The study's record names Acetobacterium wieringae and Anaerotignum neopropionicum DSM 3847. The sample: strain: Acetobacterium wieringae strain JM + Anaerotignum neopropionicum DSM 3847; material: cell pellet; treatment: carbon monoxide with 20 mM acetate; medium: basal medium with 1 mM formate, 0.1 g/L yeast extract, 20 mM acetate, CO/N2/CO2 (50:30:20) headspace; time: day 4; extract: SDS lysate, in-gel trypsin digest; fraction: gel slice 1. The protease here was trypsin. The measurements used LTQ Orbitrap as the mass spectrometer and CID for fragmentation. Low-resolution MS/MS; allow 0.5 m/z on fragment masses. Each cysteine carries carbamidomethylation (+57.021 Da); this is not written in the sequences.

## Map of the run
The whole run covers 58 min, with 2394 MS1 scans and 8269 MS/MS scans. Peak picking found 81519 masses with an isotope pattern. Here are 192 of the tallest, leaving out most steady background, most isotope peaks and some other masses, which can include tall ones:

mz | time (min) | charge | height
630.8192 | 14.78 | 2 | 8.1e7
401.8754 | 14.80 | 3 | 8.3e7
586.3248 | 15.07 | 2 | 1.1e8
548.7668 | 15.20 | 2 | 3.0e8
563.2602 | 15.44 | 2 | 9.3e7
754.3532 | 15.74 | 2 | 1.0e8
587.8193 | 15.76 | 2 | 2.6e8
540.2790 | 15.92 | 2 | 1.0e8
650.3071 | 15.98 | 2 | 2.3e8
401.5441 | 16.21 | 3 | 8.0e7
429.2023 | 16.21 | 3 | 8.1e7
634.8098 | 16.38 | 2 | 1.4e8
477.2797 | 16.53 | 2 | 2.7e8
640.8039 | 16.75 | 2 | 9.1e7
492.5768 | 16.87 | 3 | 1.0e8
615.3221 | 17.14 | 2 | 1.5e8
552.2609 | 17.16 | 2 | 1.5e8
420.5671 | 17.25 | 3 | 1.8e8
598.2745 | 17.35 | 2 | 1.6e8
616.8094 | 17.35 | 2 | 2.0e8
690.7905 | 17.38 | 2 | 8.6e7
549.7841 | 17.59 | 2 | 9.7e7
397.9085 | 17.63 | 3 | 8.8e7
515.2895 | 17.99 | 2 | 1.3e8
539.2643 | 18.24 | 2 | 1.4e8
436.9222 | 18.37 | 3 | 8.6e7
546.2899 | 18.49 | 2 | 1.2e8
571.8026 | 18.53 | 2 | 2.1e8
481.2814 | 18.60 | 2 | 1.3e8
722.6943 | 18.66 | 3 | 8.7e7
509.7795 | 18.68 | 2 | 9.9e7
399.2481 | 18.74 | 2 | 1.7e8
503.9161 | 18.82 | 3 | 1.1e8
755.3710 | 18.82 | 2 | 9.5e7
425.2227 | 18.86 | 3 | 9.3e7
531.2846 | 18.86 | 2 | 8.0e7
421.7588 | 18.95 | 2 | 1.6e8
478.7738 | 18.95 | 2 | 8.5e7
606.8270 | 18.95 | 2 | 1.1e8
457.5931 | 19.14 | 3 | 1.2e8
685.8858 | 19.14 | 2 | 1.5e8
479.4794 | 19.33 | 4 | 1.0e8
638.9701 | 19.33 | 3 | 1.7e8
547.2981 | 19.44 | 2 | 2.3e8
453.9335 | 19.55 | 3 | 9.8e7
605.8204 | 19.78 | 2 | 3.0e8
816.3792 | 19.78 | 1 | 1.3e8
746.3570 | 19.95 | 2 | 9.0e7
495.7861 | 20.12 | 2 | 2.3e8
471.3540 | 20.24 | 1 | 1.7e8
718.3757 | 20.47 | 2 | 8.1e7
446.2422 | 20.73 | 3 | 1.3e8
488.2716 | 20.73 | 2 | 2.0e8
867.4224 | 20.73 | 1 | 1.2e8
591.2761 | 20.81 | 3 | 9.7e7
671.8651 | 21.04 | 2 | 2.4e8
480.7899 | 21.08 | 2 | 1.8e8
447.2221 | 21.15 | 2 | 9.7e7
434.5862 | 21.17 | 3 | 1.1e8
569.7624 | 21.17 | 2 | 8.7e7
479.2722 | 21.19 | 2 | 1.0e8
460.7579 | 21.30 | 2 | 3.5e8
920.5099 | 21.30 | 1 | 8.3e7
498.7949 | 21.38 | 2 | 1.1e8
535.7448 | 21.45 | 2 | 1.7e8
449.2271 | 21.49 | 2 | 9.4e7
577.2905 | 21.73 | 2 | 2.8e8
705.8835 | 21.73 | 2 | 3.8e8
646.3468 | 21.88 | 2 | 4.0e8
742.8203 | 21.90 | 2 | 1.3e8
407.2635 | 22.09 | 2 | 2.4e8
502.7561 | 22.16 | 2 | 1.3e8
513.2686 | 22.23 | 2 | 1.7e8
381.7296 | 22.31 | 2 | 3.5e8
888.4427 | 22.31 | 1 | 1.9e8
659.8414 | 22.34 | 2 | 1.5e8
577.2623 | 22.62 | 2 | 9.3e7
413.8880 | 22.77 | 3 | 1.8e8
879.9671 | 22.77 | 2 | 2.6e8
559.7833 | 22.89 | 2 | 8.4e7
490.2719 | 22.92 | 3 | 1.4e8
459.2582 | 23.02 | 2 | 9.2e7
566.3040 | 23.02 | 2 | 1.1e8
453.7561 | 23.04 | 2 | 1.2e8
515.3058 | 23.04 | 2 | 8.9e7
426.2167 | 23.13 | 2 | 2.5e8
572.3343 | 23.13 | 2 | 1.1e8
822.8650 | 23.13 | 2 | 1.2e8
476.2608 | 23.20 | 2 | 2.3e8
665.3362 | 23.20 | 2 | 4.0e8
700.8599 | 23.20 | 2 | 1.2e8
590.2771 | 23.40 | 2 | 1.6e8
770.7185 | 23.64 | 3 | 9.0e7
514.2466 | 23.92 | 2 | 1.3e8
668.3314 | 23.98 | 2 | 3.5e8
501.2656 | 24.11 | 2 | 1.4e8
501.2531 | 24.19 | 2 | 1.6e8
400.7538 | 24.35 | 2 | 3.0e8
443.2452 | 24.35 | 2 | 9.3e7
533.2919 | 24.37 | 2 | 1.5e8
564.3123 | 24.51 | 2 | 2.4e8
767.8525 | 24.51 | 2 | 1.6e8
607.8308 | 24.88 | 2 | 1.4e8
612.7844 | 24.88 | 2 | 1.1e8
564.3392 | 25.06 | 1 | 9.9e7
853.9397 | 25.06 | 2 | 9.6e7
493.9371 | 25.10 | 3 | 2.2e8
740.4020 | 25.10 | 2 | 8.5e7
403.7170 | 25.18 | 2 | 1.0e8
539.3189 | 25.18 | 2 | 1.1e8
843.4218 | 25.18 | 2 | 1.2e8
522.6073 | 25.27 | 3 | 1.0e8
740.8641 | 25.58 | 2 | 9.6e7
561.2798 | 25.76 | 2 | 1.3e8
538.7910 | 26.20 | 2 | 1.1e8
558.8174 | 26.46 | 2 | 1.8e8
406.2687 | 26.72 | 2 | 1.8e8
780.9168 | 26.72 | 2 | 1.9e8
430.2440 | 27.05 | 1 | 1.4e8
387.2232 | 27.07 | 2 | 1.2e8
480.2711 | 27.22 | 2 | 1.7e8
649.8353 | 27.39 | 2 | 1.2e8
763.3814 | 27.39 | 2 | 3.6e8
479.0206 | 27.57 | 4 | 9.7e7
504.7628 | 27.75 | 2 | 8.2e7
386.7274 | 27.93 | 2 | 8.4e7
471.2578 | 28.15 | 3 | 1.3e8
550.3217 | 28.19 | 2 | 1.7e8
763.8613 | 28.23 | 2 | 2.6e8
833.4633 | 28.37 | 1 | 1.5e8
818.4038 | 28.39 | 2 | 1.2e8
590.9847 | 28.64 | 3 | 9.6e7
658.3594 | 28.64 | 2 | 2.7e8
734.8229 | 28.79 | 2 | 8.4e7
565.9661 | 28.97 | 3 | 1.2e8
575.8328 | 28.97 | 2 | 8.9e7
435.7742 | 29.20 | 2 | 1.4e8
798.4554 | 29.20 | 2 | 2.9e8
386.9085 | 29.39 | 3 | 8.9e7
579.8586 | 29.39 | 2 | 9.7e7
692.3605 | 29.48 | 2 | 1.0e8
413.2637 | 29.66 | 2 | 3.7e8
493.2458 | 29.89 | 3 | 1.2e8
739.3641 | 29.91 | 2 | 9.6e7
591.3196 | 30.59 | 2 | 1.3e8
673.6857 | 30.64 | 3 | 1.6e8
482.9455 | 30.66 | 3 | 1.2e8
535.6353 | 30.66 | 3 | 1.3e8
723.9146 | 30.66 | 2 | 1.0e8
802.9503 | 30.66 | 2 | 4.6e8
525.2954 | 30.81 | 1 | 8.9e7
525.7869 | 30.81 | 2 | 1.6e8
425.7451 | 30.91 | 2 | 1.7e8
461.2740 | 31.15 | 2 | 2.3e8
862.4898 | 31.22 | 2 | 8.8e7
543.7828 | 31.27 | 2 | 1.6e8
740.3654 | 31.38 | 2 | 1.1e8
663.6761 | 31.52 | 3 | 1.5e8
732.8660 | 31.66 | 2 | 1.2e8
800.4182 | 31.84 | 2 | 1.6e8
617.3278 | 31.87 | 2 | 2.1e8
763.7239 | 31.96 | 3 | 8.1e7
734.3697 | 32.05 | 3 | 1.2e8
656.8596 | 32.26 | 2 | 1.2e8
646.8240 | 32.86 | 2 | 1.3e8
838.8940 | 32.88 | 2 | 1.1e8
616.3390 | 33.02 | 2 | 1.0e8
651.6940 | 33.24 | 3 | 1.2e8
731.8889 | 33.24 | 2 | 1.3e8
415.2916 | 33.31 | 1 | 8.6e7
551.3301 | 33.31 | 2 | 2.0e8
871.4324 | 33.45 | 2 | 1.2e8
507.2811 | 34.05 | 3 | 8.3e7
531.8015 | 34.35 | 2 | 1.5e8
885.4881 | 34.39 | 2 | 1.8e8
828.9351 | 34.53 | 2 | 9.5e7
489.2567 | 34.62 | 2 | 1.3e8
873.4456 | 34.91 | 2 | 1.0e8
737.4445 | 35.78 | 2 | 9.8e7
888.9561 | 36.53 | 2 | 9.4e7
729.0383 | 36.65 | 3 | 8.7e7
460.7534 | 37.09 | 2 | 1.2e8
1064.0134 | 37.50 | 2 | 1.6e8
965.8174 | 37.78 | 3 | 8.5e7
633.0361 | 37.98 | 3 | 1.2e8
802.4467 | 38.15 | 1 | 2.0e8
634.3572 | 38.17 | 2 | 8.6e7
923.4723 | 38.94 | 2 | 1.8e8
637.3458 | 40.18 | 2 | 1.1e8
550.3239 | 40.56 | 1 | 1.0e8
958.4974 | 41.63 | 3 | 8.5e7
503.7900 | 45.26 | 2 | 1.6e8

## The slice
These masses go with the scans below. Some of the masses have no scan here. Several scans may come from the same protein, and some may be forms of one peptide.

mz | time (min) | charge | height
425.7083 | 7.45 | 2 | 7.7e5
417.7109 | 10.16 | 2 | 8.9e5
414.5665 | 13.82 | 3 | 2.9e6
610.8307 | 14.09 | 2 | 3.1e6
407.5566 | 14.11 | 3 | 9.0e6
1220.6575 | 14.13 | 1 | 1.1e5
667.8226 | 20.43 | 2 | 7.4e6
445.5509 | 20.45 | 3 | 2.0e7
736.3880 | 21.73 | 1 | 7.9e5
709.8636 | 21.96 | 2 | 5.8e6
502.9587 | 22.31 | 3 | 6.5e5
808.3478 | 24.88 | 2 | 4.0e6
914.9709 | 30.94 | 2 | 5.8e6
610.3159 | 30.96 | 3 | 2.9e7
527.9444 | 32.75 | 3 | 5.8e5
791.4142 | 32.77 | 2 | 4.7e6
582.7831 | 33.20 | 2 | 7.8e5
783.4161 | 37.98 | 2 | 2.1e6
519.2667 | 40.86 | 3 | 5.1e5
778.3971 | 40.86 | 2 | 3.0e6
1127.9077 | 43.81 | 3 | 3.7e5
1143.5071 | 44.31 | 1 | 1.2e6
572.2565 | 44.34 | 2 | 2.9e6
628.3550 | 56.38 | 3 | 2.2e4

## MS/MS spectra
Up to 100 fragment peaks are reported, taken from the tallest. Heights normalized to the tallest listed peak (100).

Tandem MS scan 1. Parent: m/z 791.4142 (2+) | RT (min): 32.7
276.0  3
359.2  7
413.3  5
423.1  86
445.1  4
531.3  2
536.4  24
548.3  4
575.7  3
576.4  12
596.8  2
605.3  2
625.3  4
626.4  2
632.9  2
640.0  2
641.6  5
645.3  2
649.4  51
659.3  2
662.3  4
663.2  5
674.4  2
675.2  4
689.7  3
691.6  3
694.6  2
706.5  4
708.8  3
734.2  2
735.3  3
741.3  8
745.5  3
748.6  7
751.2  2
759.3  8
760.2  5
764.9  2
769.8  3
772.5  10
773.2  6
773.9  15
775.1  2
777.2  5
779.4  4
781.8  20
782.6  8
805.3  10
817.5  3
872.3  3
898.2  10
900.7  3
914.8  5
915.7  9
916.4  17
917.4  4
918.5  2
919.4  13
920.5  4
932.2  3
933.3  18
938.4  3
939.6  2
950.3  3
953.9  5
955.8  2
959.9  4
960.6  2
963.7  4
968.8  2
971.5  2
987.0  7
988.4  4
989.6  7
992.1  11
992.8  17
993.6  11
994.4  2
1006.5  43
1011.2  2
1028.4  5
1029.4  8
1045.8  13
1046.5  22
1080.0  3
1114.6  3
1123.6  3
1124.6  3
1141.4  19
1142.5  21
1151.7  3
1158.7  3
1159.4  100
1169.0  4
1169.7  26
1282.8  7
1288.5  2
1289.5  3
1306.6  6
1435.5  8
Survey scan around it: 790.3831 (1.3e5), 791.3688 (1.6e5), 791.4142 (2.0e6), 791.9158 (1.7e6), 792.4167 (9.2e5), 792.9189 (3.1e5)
Ions assigned:
y2: 276.0
b4: 413.3
y3: 423.1
y4: 536.4
a5: 548.3
b5: 576.4
b6-18: 645.3
y5: 649.4
b6: 663.2
y6: 748.6
b7-18: 759.3
b7: 777.2
y7: 805.3
b9-17: 916.4
b9-17+i: 917.4
y8: 919.4
y8+i: 920.5
b9: 933.3
y9-18: 988.4
y9: 1006.5
b10-18: 1028.4
b10-17: 1029.4
b10: 1046.5
b11-18: 1141.4
b11-17: 1142.5
b11: 1159.4
y10: 1169.7
y11: 1282.8
b12: 1306.6
Best candidate: GLELYSNGVLIM[Oxidation]EK
Confidence in the match: 0.99
Source protein: Chaperone protein HtpG (htpG, A0A1F2PP15)

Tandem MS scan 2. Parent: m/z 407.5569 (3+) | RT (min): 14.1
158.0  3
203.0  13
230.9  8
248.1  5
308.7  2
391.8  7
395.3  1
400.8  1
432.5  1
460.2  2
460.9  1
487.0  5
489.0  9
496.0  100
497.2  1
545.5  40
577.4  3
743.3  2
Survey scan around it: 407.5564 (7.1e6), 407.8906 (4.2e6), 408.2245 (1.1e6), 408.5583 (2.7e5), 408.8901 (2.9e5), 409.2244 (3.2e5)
Ions assigned:
a2: 203.0
b2: 230.9
y2: 248.1
y9^2: 496.0
y10^2: 545.5
y5: 577.4
Best candidate: MVADKVTVETK
Confidence in the match: 0.99
Source protein: Chaperone protein HtpG (htpG, A0A1F2PP15)

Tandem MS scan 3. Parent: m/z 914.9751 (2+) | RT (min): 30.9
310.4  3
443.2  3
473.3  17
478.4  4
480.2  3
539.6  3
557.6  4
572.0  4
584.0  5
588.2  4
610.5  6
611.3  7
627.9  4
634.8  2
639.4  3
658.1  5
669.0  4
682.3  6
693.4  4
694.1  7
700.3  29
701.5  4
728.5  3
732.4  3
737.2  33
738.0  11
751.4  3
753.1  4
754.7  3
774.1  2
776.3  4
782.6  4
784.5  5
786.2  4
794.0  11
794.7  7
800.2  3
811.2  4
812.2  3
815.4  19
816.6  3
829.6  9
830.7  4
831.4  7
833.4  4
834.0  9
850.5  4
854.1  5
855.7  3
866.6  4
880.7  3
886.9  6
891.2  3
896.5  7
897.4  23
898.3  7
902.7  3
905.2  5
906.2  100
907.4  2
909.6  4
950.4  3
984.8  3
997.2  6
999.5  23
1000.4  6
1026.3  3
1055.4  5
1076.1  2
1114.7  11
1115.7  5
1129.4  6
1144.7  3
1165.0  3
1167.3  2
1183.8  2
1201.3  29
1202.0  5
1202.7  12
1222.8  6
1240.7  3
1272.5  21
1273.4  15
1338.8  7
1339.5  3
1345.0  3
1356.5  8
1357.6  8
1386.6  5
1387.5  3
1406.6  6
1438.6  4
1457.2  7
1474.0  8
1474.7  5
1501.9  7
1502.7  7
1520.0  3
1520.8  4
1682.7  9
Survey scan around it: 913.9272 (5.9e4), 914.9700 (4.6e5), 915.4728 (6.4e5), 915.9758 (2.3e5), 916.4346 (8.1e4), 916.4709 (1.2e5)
Ions assigned:
b4: 443.2
y3: 473.3
b6-17: 611.3
y5: 700.3
y5+i: 701.5
y13^2: 737.2
y14^2: 794.0
y6: 815.4
y6+i: 816.6
prec-18^2: 906.2
y8: 999.5
y8+i: 1000.4
y9: 1114.7
y9+i: 1115.7
b11: 1129.4
y10: 1201.3
y11: 1272.5
y11+i: 1273.4
b13-17: 1339.5
b13: 1356.5
b13+i: 1357.6
y12: 1386.6
y12+i: 1387.5
b14-17: 1502.7
b15: 1682.7
Best candidate: ELISNASDAIDKVYYK
Confidence in the match: 0.99
Source protein: Chaperone protein HtpG (htpG, A0A1F2PP15)

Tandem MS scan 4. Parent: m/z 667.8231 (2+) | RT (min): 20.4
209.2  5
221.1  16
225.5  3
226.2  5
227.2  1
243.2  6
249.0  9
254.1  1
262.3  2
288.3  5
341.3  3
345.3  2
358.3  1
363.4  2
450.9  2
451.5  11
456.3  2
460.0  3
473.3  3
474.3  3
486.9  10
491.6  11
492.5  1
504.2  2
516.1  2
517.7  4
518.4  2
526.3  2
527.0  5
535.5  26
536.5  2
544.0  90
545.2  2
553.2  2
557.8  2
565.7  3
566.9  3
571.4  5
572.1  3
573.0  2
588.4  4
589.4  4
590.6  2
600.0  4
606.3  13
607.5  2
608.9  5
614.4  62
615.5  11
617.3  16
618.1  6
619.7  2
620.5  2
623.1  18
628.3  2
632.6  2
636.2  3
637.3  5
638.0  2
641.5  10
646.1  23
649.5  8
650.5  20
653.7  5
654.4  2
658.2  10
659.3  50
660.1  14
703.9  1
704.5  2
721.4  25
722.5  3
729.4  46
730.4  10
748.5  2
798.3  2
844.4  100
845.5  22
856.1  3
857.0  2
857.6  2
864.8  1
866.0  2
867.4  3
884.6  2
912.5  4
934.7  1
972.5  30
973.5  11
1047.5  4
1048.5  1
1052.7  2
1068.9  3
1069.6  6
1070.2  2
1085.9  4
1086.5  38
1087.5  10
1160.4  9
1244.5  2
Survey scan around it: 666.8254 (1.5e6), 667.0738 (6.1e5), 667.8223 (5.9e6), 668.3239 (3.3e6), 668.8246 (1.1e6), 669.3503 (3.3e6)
Ions assigned:
a2: 221.1
y2: 288.3
b3-18: 345.3
y3: 451.5
b4-18: 473.3
b4-17: 474.3
y7^2: 486.9
y8^2: 544.0
b5-18: 588.4
b5-17: 589.4
b5-17+i: 590.6
b5: 606.3
b5+i: 607.5
y4: 614.4
y4+i: 615.5
y9^2: 617.3
prec-18^2: 659.3
b6: 721.4
b6+i: 722.5
y5: 729.4
y5+i: 730.4
y6: 844.4
y6+i: 845.5
b7-17: 867.4
y7: 972.5
y7+i: 973.5
b8: 1047.5
b8+i: 1048.5
y8-17: 1069.6
y8: 1086.5
y8+i: 1087.5
Best candidate: TFNKDDYYIR
Confidence in the match: 0.99
Source protein: Chaperone protein HtpG (htpG, A0A1F2PP15)

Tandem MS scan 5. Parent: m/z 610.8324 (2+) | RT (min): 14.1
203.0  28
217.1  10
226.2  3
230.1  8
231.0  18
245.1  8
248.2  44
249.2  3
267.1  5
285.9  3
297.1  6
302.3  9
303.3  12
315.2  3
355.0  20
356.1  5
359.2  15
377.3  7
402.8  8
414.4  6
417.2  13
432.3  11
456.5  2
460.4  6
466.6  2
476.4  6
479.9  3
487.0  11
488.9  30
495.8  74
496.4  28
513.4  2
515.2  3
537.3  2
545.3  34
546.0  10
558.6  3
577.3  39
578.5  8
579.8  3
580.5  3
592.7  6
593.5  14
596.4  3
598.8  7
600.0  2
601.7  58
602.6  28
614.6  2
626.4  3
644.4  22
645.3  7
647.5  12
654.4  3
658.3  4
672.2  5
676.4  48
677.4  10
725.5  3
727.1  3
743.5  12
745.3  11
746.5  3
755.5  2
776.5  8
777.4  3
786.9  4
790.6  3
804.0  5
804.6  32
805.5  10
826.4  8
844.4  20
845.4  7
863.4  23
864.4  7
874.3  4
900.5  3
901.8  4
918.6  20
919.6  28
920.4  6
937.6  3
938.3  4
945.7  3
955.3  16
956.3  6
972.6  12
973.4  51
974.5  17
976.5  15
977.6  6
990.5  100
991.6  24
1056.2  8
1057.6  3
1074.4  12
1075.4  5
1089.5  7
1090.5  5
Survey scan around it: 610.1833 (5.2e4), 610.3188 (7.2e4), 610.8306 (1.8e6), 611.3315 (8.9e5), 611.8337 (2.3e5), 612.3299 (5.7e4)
Same neutral mass as scan 2, at another charge and at about the same time. The peaks in common include that scan's b2, y2, y5 and y9^2.
Ions assigned:
a2: 203.0
y2-18: 230.1
b2: 231.0
y2: 248.2
b3: 302.3
y3-18: 359.2
y3: 377.3
y7^2: 402.8
b4: 417.2
y4: 476.4
y9^2: 495.8
b5 or y10^2: 545.3
y5: 577.3
prec-18^2: 601.7
b6-18: 626.4
b6: 644.4
b6+i: 645.3
y6-18: 658.3
y6: 676.4
y6+i: 677.4
b7: 745.3
y7: 804.6
y7+i: 805.5
b8-18: 826.4
b8: 844.4
b8+i: 845.4
y8: 919.6
b9-18: 955.3
y9-18: 972.6
b9: 973.4
b9+i: 974.5
y9: 990.5
y9+i: 991.6
b10-17: 1057.6
b10: 1074.4
b10+i: 1075.4
y10: 1089.5
y10+i: 1090.5
Best candidate: MVADKVTVETK
Confidence in the match: 0.99
Source protein: Chaperone protein HtpG (htpG, A0A1F2PP15)

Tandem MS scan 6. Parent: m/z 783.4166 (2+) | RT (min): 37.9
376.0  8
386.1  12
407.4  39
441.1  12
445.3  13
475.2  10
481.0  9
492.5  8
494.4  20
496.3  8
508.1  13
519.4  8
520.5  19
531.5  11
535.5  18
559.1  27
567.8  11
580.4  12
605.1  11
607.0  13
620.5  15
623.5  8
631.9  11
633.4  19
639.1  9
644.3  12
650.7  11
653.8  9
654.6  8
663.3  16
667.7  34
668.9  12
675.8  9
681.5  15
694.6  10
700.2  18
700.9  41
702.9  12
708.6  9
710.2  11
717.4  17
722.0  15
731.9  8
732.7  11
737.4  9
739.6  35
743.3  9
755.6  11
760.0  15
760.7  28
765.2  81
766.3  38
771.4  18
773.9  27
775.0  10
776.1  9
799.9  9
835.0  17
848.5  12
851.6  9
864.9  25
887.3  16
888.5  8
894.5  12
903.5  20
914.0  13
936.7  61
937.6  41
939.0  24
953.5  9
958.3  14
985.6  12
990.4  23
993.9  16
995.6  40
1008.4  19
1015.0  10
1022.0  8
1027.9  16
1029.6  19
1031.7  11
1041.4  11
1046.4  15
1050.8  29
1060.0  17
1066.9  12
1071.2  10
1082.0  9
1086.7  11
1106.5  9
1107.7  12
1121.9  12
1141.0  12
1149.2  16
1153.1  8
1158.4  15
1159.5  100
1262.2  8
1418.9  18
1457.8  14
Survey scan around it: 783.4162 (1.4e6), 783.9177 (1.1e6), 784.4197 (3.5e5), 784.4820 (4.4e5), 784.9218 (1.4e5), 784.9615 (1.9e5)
Compared with scan 1, the neutral mass is about 16.00 Da lighter. The peaks in common include scan 1's b6 and b11. Shifted by that mass: scan 1's y3 to 407.4, y4 to 520.5, y5 to 633.4, y8 to 903.5, y9 to 990.4.
Ions assigned:
y3: 407.4
y4: 520.5
y5: 633.4
b6: 663.3
y8: 903.5
y9: 990.4
b10-17: 1029.6
b11: 1159.5
Best candidate: GLELYSNGVLIMEK
Confidence in the match: 0.99
Source protein: Chaperone protein HtpG (htpG, A0A1F2PP15)

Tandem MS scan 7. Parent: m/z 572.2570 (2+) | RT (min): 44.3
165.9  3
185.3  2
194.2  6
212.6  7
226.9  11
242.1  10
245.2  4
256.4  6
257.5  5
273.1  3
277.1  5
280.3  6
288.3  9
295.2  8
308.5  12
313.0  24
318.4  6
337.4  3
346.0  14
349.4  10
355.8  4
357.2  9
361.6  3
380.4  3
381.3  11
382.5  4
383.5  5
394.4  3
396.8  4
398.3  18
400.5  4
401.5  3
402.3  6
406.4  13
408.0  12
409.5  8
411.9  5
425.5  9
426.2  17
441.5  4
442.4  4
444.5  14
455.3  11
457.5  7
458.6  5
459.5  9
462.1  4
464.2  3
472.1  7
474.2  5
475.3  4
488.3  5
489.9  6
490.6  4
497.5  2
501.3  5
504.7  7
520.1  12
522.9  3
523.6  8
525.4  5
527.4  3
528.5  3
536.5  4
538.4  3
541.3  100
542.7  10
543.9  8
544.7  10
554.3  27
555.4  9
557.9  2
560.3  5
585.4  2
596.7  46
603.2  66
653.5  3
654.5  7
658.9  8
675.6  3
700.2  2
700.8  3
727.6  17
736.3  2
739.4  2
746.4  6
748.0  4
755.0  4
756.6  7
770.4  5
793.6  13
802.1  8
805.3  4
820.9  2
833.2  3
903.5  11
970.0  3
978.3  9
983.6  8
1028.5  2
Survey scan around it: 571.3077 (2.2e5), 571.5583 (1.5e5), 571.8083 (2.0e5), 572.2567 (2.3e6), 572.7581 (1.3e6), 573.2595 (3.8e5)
Ions assigned:
y3-18: 426.2
y4: 541.3
b5: 603.2
b8: 978.3
y8: 983.6
Best candidate: CSELLPDYF
Confidence in the match: 0.90
Source protein: Chaperone protein HtpG (htpG, A0A1F2PP15)

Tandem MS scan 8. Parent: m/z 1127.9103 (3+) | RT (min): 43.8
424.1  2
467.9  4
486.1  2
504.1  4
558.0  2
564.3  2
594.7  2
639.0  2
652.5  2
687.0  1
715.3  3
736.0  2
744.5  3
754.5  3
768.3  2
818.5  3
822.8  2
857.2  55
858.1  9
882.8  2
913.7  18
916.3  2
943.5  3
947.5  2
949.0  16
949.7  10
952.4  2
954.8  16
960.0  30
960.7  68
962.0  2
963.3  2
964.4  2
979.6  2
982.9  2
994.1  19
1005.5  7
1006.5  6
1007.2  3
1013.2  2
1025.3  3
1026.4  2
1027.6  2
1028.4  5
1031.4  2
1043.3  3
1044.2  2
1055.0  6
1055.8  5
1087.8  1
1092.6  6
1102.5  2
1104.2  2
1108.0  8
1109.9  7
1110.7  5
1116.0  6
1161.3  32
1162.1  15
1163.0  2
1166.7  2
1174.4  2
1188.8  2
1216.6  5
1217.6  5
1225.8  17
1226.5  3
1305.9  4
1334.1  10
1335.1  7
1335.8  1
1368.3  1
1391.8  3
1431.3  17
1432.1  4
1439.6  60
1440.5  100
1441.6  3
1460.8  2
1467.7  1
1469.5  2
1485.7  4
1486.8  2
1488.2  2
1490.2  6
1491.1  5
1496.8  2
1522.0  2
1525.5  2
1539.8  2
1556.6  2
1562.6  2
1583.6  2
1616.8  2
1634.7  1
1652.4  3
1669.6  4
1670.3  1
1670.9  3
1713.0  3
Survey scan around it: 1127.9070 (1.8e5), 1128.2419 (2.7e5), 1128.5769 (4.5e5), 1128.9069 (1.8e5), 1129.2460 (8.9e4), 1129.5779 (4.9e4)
Ions assigned:
b5-18: 486.1
b5: 504.1
y11^2: 652.5
b7: 715.3
y7: 818.5
y15^2: 857.2
y16^2: 913.7
y17^2: 949.0
y26^3: 960.7
y27^3: 994.1
y18^2: 1005.5
b10-18: 1043.3
b10-18+i: 1044.2
y21^2: 1161.3
y22^2: 1225.8
y23^2: 1305.9
y24^2: 1334.1
y26^2: 1439.6
b14: 1485.7
b14+i: 1486.8
b15: 1556.6
b16: 1669.6
y15: 1713.0
Best candidate: EGDTTPNGCEPDVIALPQAIDTIRPIYQVAK
Confidence in the match: 0.99
Source protein: Molybdopterin-dependent oxidoreductase (FXB42_00785, A0A5D0WV60)

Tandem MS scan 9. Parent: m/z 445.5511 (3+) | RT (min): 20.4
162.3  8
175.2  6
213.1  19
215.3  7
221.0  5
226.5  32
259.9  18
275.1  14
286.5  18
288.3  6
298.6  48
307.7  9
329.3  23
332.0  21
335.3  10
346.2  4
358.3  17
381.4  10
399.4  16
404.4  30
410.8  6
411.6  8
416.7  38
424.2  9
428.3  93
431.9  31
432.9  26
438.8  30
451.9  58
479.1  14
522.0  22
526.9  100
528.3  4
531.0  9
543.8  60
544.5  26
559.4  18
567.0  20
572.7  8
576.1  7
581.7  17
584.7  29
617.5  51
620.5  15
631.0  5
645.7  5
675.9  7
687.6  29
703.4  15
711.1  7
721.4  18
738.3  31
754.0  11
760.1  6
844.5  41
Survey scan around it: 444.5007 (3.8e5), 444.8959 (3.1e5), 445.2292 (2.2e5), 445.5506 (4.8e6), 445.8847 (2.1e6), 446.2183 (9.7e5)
Same neutral mass as scan 4, at another charge and at about the same time. Recurring here: scan 4's b6, y2, y6, y8^2 and y9^2.
Ions assigned:
y1: 175.2
y2: 288.3
y4^2: 307.7
a3: 335.3
b3-17: 346.2
y8^2: 543.8
y9^2: 617.5
b6: 721.4
y6: 844.5
Best candidate: TFNKDDYYIR
Confidence in the match: 0.99
Source protein: Chaperone protein HtpG (htpG, A0A1F2PP15)

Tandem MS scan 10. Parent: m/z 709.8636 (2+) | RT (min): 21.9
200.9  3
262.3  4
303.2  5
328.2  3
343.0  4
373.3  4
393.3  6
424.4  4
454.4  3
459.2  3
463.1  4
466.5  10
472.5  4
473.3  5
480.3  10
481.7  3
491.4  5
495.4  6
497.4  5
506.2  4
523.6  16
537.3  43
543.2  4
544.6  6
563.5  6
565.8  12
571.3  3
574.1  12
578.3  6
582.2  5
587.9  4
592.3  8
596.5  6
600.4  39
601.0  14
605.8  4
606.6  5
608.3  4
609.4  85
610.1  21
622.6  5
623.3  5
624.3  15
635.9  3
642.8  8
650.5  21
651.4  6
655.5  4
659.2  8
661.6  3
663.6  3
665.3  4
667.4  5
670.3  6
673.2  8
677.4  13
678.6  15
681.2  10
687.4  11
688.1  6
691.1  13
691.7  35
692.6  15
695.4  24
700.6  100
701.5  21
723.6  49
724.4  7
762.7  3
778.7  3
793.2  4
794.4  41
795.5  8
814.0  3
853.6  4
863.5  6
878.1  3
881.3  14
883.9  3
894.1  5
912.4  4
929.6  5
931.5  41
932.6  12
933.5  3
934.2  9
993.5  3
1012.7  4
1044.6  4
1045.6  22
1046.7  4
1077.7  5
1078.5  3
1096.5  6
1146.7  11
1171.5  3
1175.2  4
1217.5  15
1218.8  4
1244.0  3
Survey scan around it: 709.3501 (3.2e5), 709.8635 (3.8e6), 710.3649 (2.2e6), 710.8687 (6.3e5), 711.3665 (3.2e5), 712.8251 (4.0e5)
Ions assigned:
b4: 373.3
y3: 393.3
y8^2: 466.5
y4: 480.3
y9^2: 523.6
y5: 537.3
y10^2: 574.1
y11-18^2: 600.4
y11^2: 609.4
b6: 624.3
y12^2: 659.2
b7-18: 677.4
b7: 695.4
prec-18^2: 700.6
y6: 723.6
y7: 794.4
y7+i: 795.5
b8-18: 863.5
b8: 881.3
y8: 931.5
y8+i: 932.6
y9: 1045.6
y9+i: 1046.7
b11-18: 1078.5
b11: 1096.5
y10: 1146.7
y11: 1217.5
Best candidate: TVATNHAWGSAFR isolated at M+1
Confidence in the match: 0.90
Source protein: Molybdopterin-dependent oxidoreductase (FXB42_00785, A0A5D0WV60)

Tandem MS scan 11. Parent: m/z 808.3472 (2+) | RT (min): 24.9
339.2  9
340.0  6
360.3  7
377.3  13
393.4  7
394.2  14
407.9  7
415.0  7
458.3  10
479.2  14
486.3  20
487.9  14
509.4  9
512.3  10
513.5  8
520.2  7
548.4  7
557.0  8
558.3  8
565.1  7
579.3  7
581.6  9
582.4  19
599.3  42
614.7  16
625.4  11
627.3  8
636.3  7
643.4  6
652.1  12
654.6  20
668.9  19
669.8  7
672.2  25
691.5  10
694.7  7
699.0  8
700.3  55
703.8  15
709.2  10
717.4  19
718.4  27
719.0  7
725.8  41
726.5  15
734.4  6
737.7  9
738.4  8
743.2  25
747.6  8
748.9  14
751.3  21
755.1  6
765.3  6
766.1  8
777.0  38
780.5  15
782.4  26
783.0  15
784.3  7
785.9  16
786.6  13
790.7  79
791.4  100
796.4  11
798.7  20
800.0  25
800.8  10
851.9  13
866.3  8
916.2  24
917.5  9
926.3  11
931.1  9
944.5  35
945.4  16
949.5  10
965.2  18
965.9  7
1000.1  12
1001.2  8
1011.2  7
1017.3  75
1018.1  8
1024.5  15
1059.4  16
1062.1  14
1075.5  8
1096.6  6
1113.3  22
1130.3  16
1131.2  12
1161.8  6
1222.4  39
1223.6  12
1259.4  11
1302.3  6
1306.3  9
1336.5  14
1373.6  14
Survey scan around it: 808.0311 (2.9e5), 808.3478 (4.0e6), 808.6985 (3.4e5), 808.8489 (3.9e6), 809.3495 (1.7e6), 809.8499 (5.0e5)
Ions assigned:
b3-18: 339.2
y3: 394.2
b4: 486.3
y4: 557.0
b5: 599.3
y5: 672.2
b6: 700.3
b12^2: 725.8
y12^2: 751.3
y6-17: 784.3
y7: 916.2
b8-18: 926.3
b8: 944.5
b8+i: 945.4
y8: 1017.3
y8+i: 1018.1
b9: 1059.4
y9: 1130.3
y9+i: 1131.2
b10: 1222.4
b10+i: 1223.6
y10: 1259.4
b11: 1336.5
y11: 1373.6
Best candidate: NKNELTDEDYNNF
Confidence in the match: 0.99
Source protein: Chaperone protein HtpG (htpG, A0A1F2PP15)

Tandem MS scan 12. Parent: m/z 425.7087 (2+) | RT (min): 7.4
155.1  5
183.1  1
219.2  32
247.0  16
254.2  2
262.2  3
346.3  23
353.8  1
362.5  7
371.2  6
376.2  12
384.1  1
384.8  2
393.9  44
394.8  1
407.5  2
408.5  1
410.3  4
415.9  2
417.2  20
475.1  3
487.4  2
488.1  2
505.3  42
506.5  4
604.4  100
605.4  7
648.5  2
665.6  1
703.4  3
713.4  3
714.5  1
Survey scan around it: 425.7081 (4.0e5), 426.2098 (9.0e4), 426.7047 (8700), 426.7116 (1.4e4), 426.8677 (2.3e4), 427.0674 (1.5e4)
Ions assigned:
a2: 219.2
b2: 247.0
y2: 262.2
b3: 346.3
y3: 376.2
b4: 475.1
y4: 505.3
y4+i: 506.5
y5: 604.4
y5+i: 605.4
y6: 703.4
Best candidate: M[Oxidation]VVENSR
Confidence in the match: 0.99
Source protein: Chaperone protein HtpG (htpG, A0A1F2PP15)

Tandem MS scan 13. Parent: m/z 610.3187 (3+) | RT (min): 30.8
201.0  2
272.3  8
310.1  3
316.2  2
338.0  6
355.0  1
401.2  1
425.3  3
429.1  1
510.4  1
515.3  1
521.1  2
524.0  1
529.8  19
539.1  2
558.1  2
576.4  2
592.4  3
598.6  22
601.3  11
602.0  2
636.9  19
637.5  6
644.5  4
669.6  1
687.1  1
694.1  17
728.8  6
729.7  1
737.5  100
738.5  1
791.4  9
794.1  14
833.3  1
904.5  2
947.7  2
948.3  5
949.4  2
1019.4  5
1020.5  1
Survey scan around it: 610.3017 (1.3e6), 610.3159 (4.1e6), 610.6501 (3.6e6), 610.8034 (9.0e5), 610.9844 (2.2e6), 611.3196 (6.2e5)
Ions assigned:
y2: 310.1
y14^3: 529.8
y10-18^2: 592.4
y10^2: 601.3
y11^2: 636.9
y12^2: 694.1
y13^2: 737.5
y14^2: 794.1
Best candidate: ELISNASDAIDKVYYK
Confidence in the match: 0.90
Source protein: Chaperone protein HtpG (htpG, A0A1F2PP15)

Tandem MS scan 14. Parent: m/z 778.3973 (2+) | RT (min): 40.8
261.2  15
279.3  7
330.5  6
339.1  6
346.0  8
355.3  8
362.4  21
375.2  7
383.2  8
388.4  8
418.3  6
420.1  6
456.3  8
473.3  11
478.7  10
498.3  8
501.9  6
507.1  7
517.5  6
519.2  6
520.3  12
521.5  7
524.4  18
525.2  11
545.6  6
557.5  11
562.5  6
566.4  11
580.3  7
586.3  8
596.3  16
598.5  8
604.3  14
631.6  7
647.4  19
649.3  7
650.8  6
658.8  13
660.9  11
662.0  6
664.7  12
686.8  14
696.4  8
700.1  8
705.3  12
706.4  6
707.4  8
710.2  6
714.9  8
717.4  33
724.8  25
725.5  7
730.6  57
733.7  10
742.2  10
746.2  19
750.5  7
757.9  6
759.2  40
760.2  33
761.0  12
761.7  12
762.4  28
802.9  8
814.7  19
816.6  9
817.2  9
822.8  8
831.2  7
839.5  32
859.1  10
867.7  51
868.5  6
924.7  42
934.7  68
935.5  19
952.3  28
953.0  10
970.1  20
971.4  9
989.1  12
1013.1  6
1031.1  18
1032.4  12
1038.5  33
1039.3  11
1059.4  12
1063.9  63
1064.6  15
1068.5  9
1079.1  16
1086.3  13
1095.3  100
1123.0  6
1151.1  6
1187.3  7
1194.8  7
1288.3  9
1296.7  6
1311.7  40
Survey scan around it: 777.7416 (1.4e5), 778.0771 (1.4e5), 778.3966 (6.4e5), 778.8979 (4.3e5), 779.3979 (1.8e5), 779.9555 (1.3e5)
Ions assigned:
y2: 261.2
y3: 362.4
b4: 473.3
b5-18: 586.3
b5: 604.3
y6-18: 707.4
b6: 717.4
y6: 725.5
b7: 831.2
y7: 839.5
b10: 1194.8
y11: 1311.7
Best candidate: LMDLMINSIYTNK
Confidence in the match: 0.99
Source protein: Chaperone protein HtpG (htpG, A0A1F2PP15)

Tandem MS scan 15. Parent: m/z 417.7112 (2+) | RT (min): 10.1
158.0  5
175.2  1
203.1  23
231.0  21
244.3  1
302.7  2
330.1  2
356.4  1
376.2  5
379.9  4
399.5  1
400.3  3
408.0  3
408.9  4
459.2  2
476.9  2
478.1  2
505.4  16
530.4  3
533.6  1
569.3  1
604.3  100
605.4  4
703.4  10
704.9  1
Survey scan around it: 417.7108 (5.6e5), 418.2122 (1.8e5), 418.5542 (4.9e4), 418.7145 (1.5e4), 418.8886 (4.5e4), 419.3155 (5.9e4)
Compared with scan 12, this peptide measures about 16.00 Da lighter. The peaks in common include scan 12's y3, y4, y5 and y6. Moved by the same mass: that scan's b2 to 231.0, b3 to 330.1, b4 to 459.2.
Ions assigned:
y1: 175.2
a2: 203.1
b2: 231.0
y5^2: 302.7
b3: 330.1
y3: 376.2
prec-18^2: 408.9
b4: 459.2
y4: 505.4
y5: 604.3
y5+i: 605.4
y6: 703.4
Best candidate: MVVENSR
Confidence in the match: 0.99
Source protein: Chaperone protein HtpG (htpG, A0A1F2PP15)

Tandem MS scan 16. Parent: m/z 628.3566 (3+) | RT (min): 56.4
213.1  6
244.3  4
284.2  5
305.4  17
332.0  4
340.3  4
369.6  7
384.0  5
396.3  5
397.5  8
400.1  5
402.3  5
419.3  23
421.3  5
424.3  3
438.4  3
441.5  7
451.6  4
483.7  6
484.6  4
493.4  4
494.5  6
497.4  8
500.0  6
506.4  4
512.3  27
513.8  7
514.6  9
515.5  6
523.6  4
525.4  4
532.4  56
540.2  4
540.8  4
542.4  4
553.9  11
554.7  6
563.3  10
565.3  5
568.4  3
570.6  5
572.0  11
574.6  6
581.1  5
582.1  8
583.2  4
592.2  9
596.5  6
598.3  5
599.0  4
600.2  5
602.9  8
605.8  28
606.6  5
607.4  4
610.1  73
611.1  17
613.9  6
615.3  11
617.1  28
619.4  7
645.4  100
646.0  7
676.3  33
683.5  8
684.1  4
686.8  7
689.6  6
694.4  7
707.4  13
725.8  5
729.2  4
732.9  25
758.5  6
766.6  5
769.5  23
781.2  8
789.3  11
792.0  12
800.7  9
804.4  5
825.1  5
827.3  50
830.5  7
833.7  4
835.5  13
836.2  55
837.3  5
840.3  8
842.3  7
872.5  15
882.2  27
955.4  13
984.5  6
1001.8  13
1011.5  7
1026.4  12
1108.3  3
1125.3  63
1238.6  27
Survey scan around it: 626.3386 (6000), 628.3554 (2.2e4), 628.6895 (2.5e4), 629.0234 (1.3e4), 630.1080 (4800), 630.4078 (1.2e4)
Ions assigned:
b2: 213.1
b3: 284.2
b4: 397.5
y4: 419.3
b5: 512.3
y5: 532.4
b10^2: 563.3
y6: 645.4
b12^2: 676.3
b13^2: 732.9
y7: 758.5
b7: 769.5
y14^2: 800.7
y15^2: 836.2
y8: 872.5
y9: 1001.8
b9: 1011.5
b10: 1125.3
b11: 1238.6
Best candidate: VIALDQEIENIILNSAK
Confidence in the match: 0.99
Source protein: Flagellar biosynthesis protein FlhA (flhA, A0A1F2PF59)

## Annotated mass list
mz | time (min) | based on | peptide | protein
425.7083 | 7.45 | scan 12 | M[Oxidation]VVENSR | htpG
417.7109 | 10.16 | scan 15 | MVVENSR | htpG
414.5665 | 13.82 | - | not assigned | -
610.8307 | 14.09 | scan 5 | MVADKVTVETK | htpG
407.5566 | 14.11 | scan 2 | MVADKVTVETK | htpG
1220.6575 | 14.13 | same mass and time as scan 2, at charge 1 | MVADKVTVETK | htpG
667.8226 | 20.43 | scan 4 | TFNKDDYYIR | htpG
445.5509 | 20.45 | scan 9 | TFNKDDYYIR | htpG
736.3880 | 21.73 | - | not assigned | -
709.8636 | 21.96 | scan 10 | TVATNHAWGSAFR isolated at M+1 | Molybdopterin-dependent oxidoreductase (A0A5D0WV60)
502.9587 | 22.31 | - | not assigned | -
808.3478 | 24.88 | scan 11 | NKNELTDEDYNNF | htpG
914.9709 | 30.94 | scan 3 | ELISNASDAIDKVYYK | htpG
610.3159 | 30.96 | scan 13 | ELISNASDAIDKVYYK | htpG
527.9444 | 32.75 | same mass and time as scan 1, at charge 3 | GLELYSNGVLIM[Oxidation]EK | htpG
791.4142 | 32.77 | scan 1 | GLELYSNGVLIM[Oxidation]EK | htpG
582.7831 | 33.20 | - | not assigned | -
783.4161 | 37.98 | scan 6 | GLELYSNGVLIMEK | htpG
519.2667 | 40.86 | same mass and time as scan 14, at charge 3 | LMDLMINSIYTNK | htpG
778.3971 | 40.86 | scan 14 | LMDLMINSIYTNK | htpG
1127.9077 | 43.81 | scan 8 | EGDTTPNGCEPDVIALPQAIDTIRPIYQVAK | Molybdopterin-dependent oxidoreductase (A0A5D0WV60)
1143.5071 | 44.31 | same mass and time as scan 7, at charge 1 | CSELLPDYF | htpG
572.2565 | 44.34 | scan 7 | CSELLPDYF | htpG
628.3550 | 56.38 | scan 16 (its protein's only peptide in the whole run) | VIALDQEIENIILNSAK | flhA (rests on one peptide)

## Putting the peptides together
- Scans 1, 2, 3, 4, 5, 6, 7, 9, 11, 12, 13, 14 and 15: 8 peptides of Chaperone protein HtpG (htpG, A0A1F2PP15). These scans cover residues 13-25, 31-46, 54-63, 127-137, 208-214, 246-258 and 305-327 of its 631 residues.
- Scans 8 and 10: 2 peptides of Molybdopterin-dependent oxidoreductase (FXB42_00785, A0A5D0WV60). These scans cover residues 520-532 and 569-599 of its 908 residues.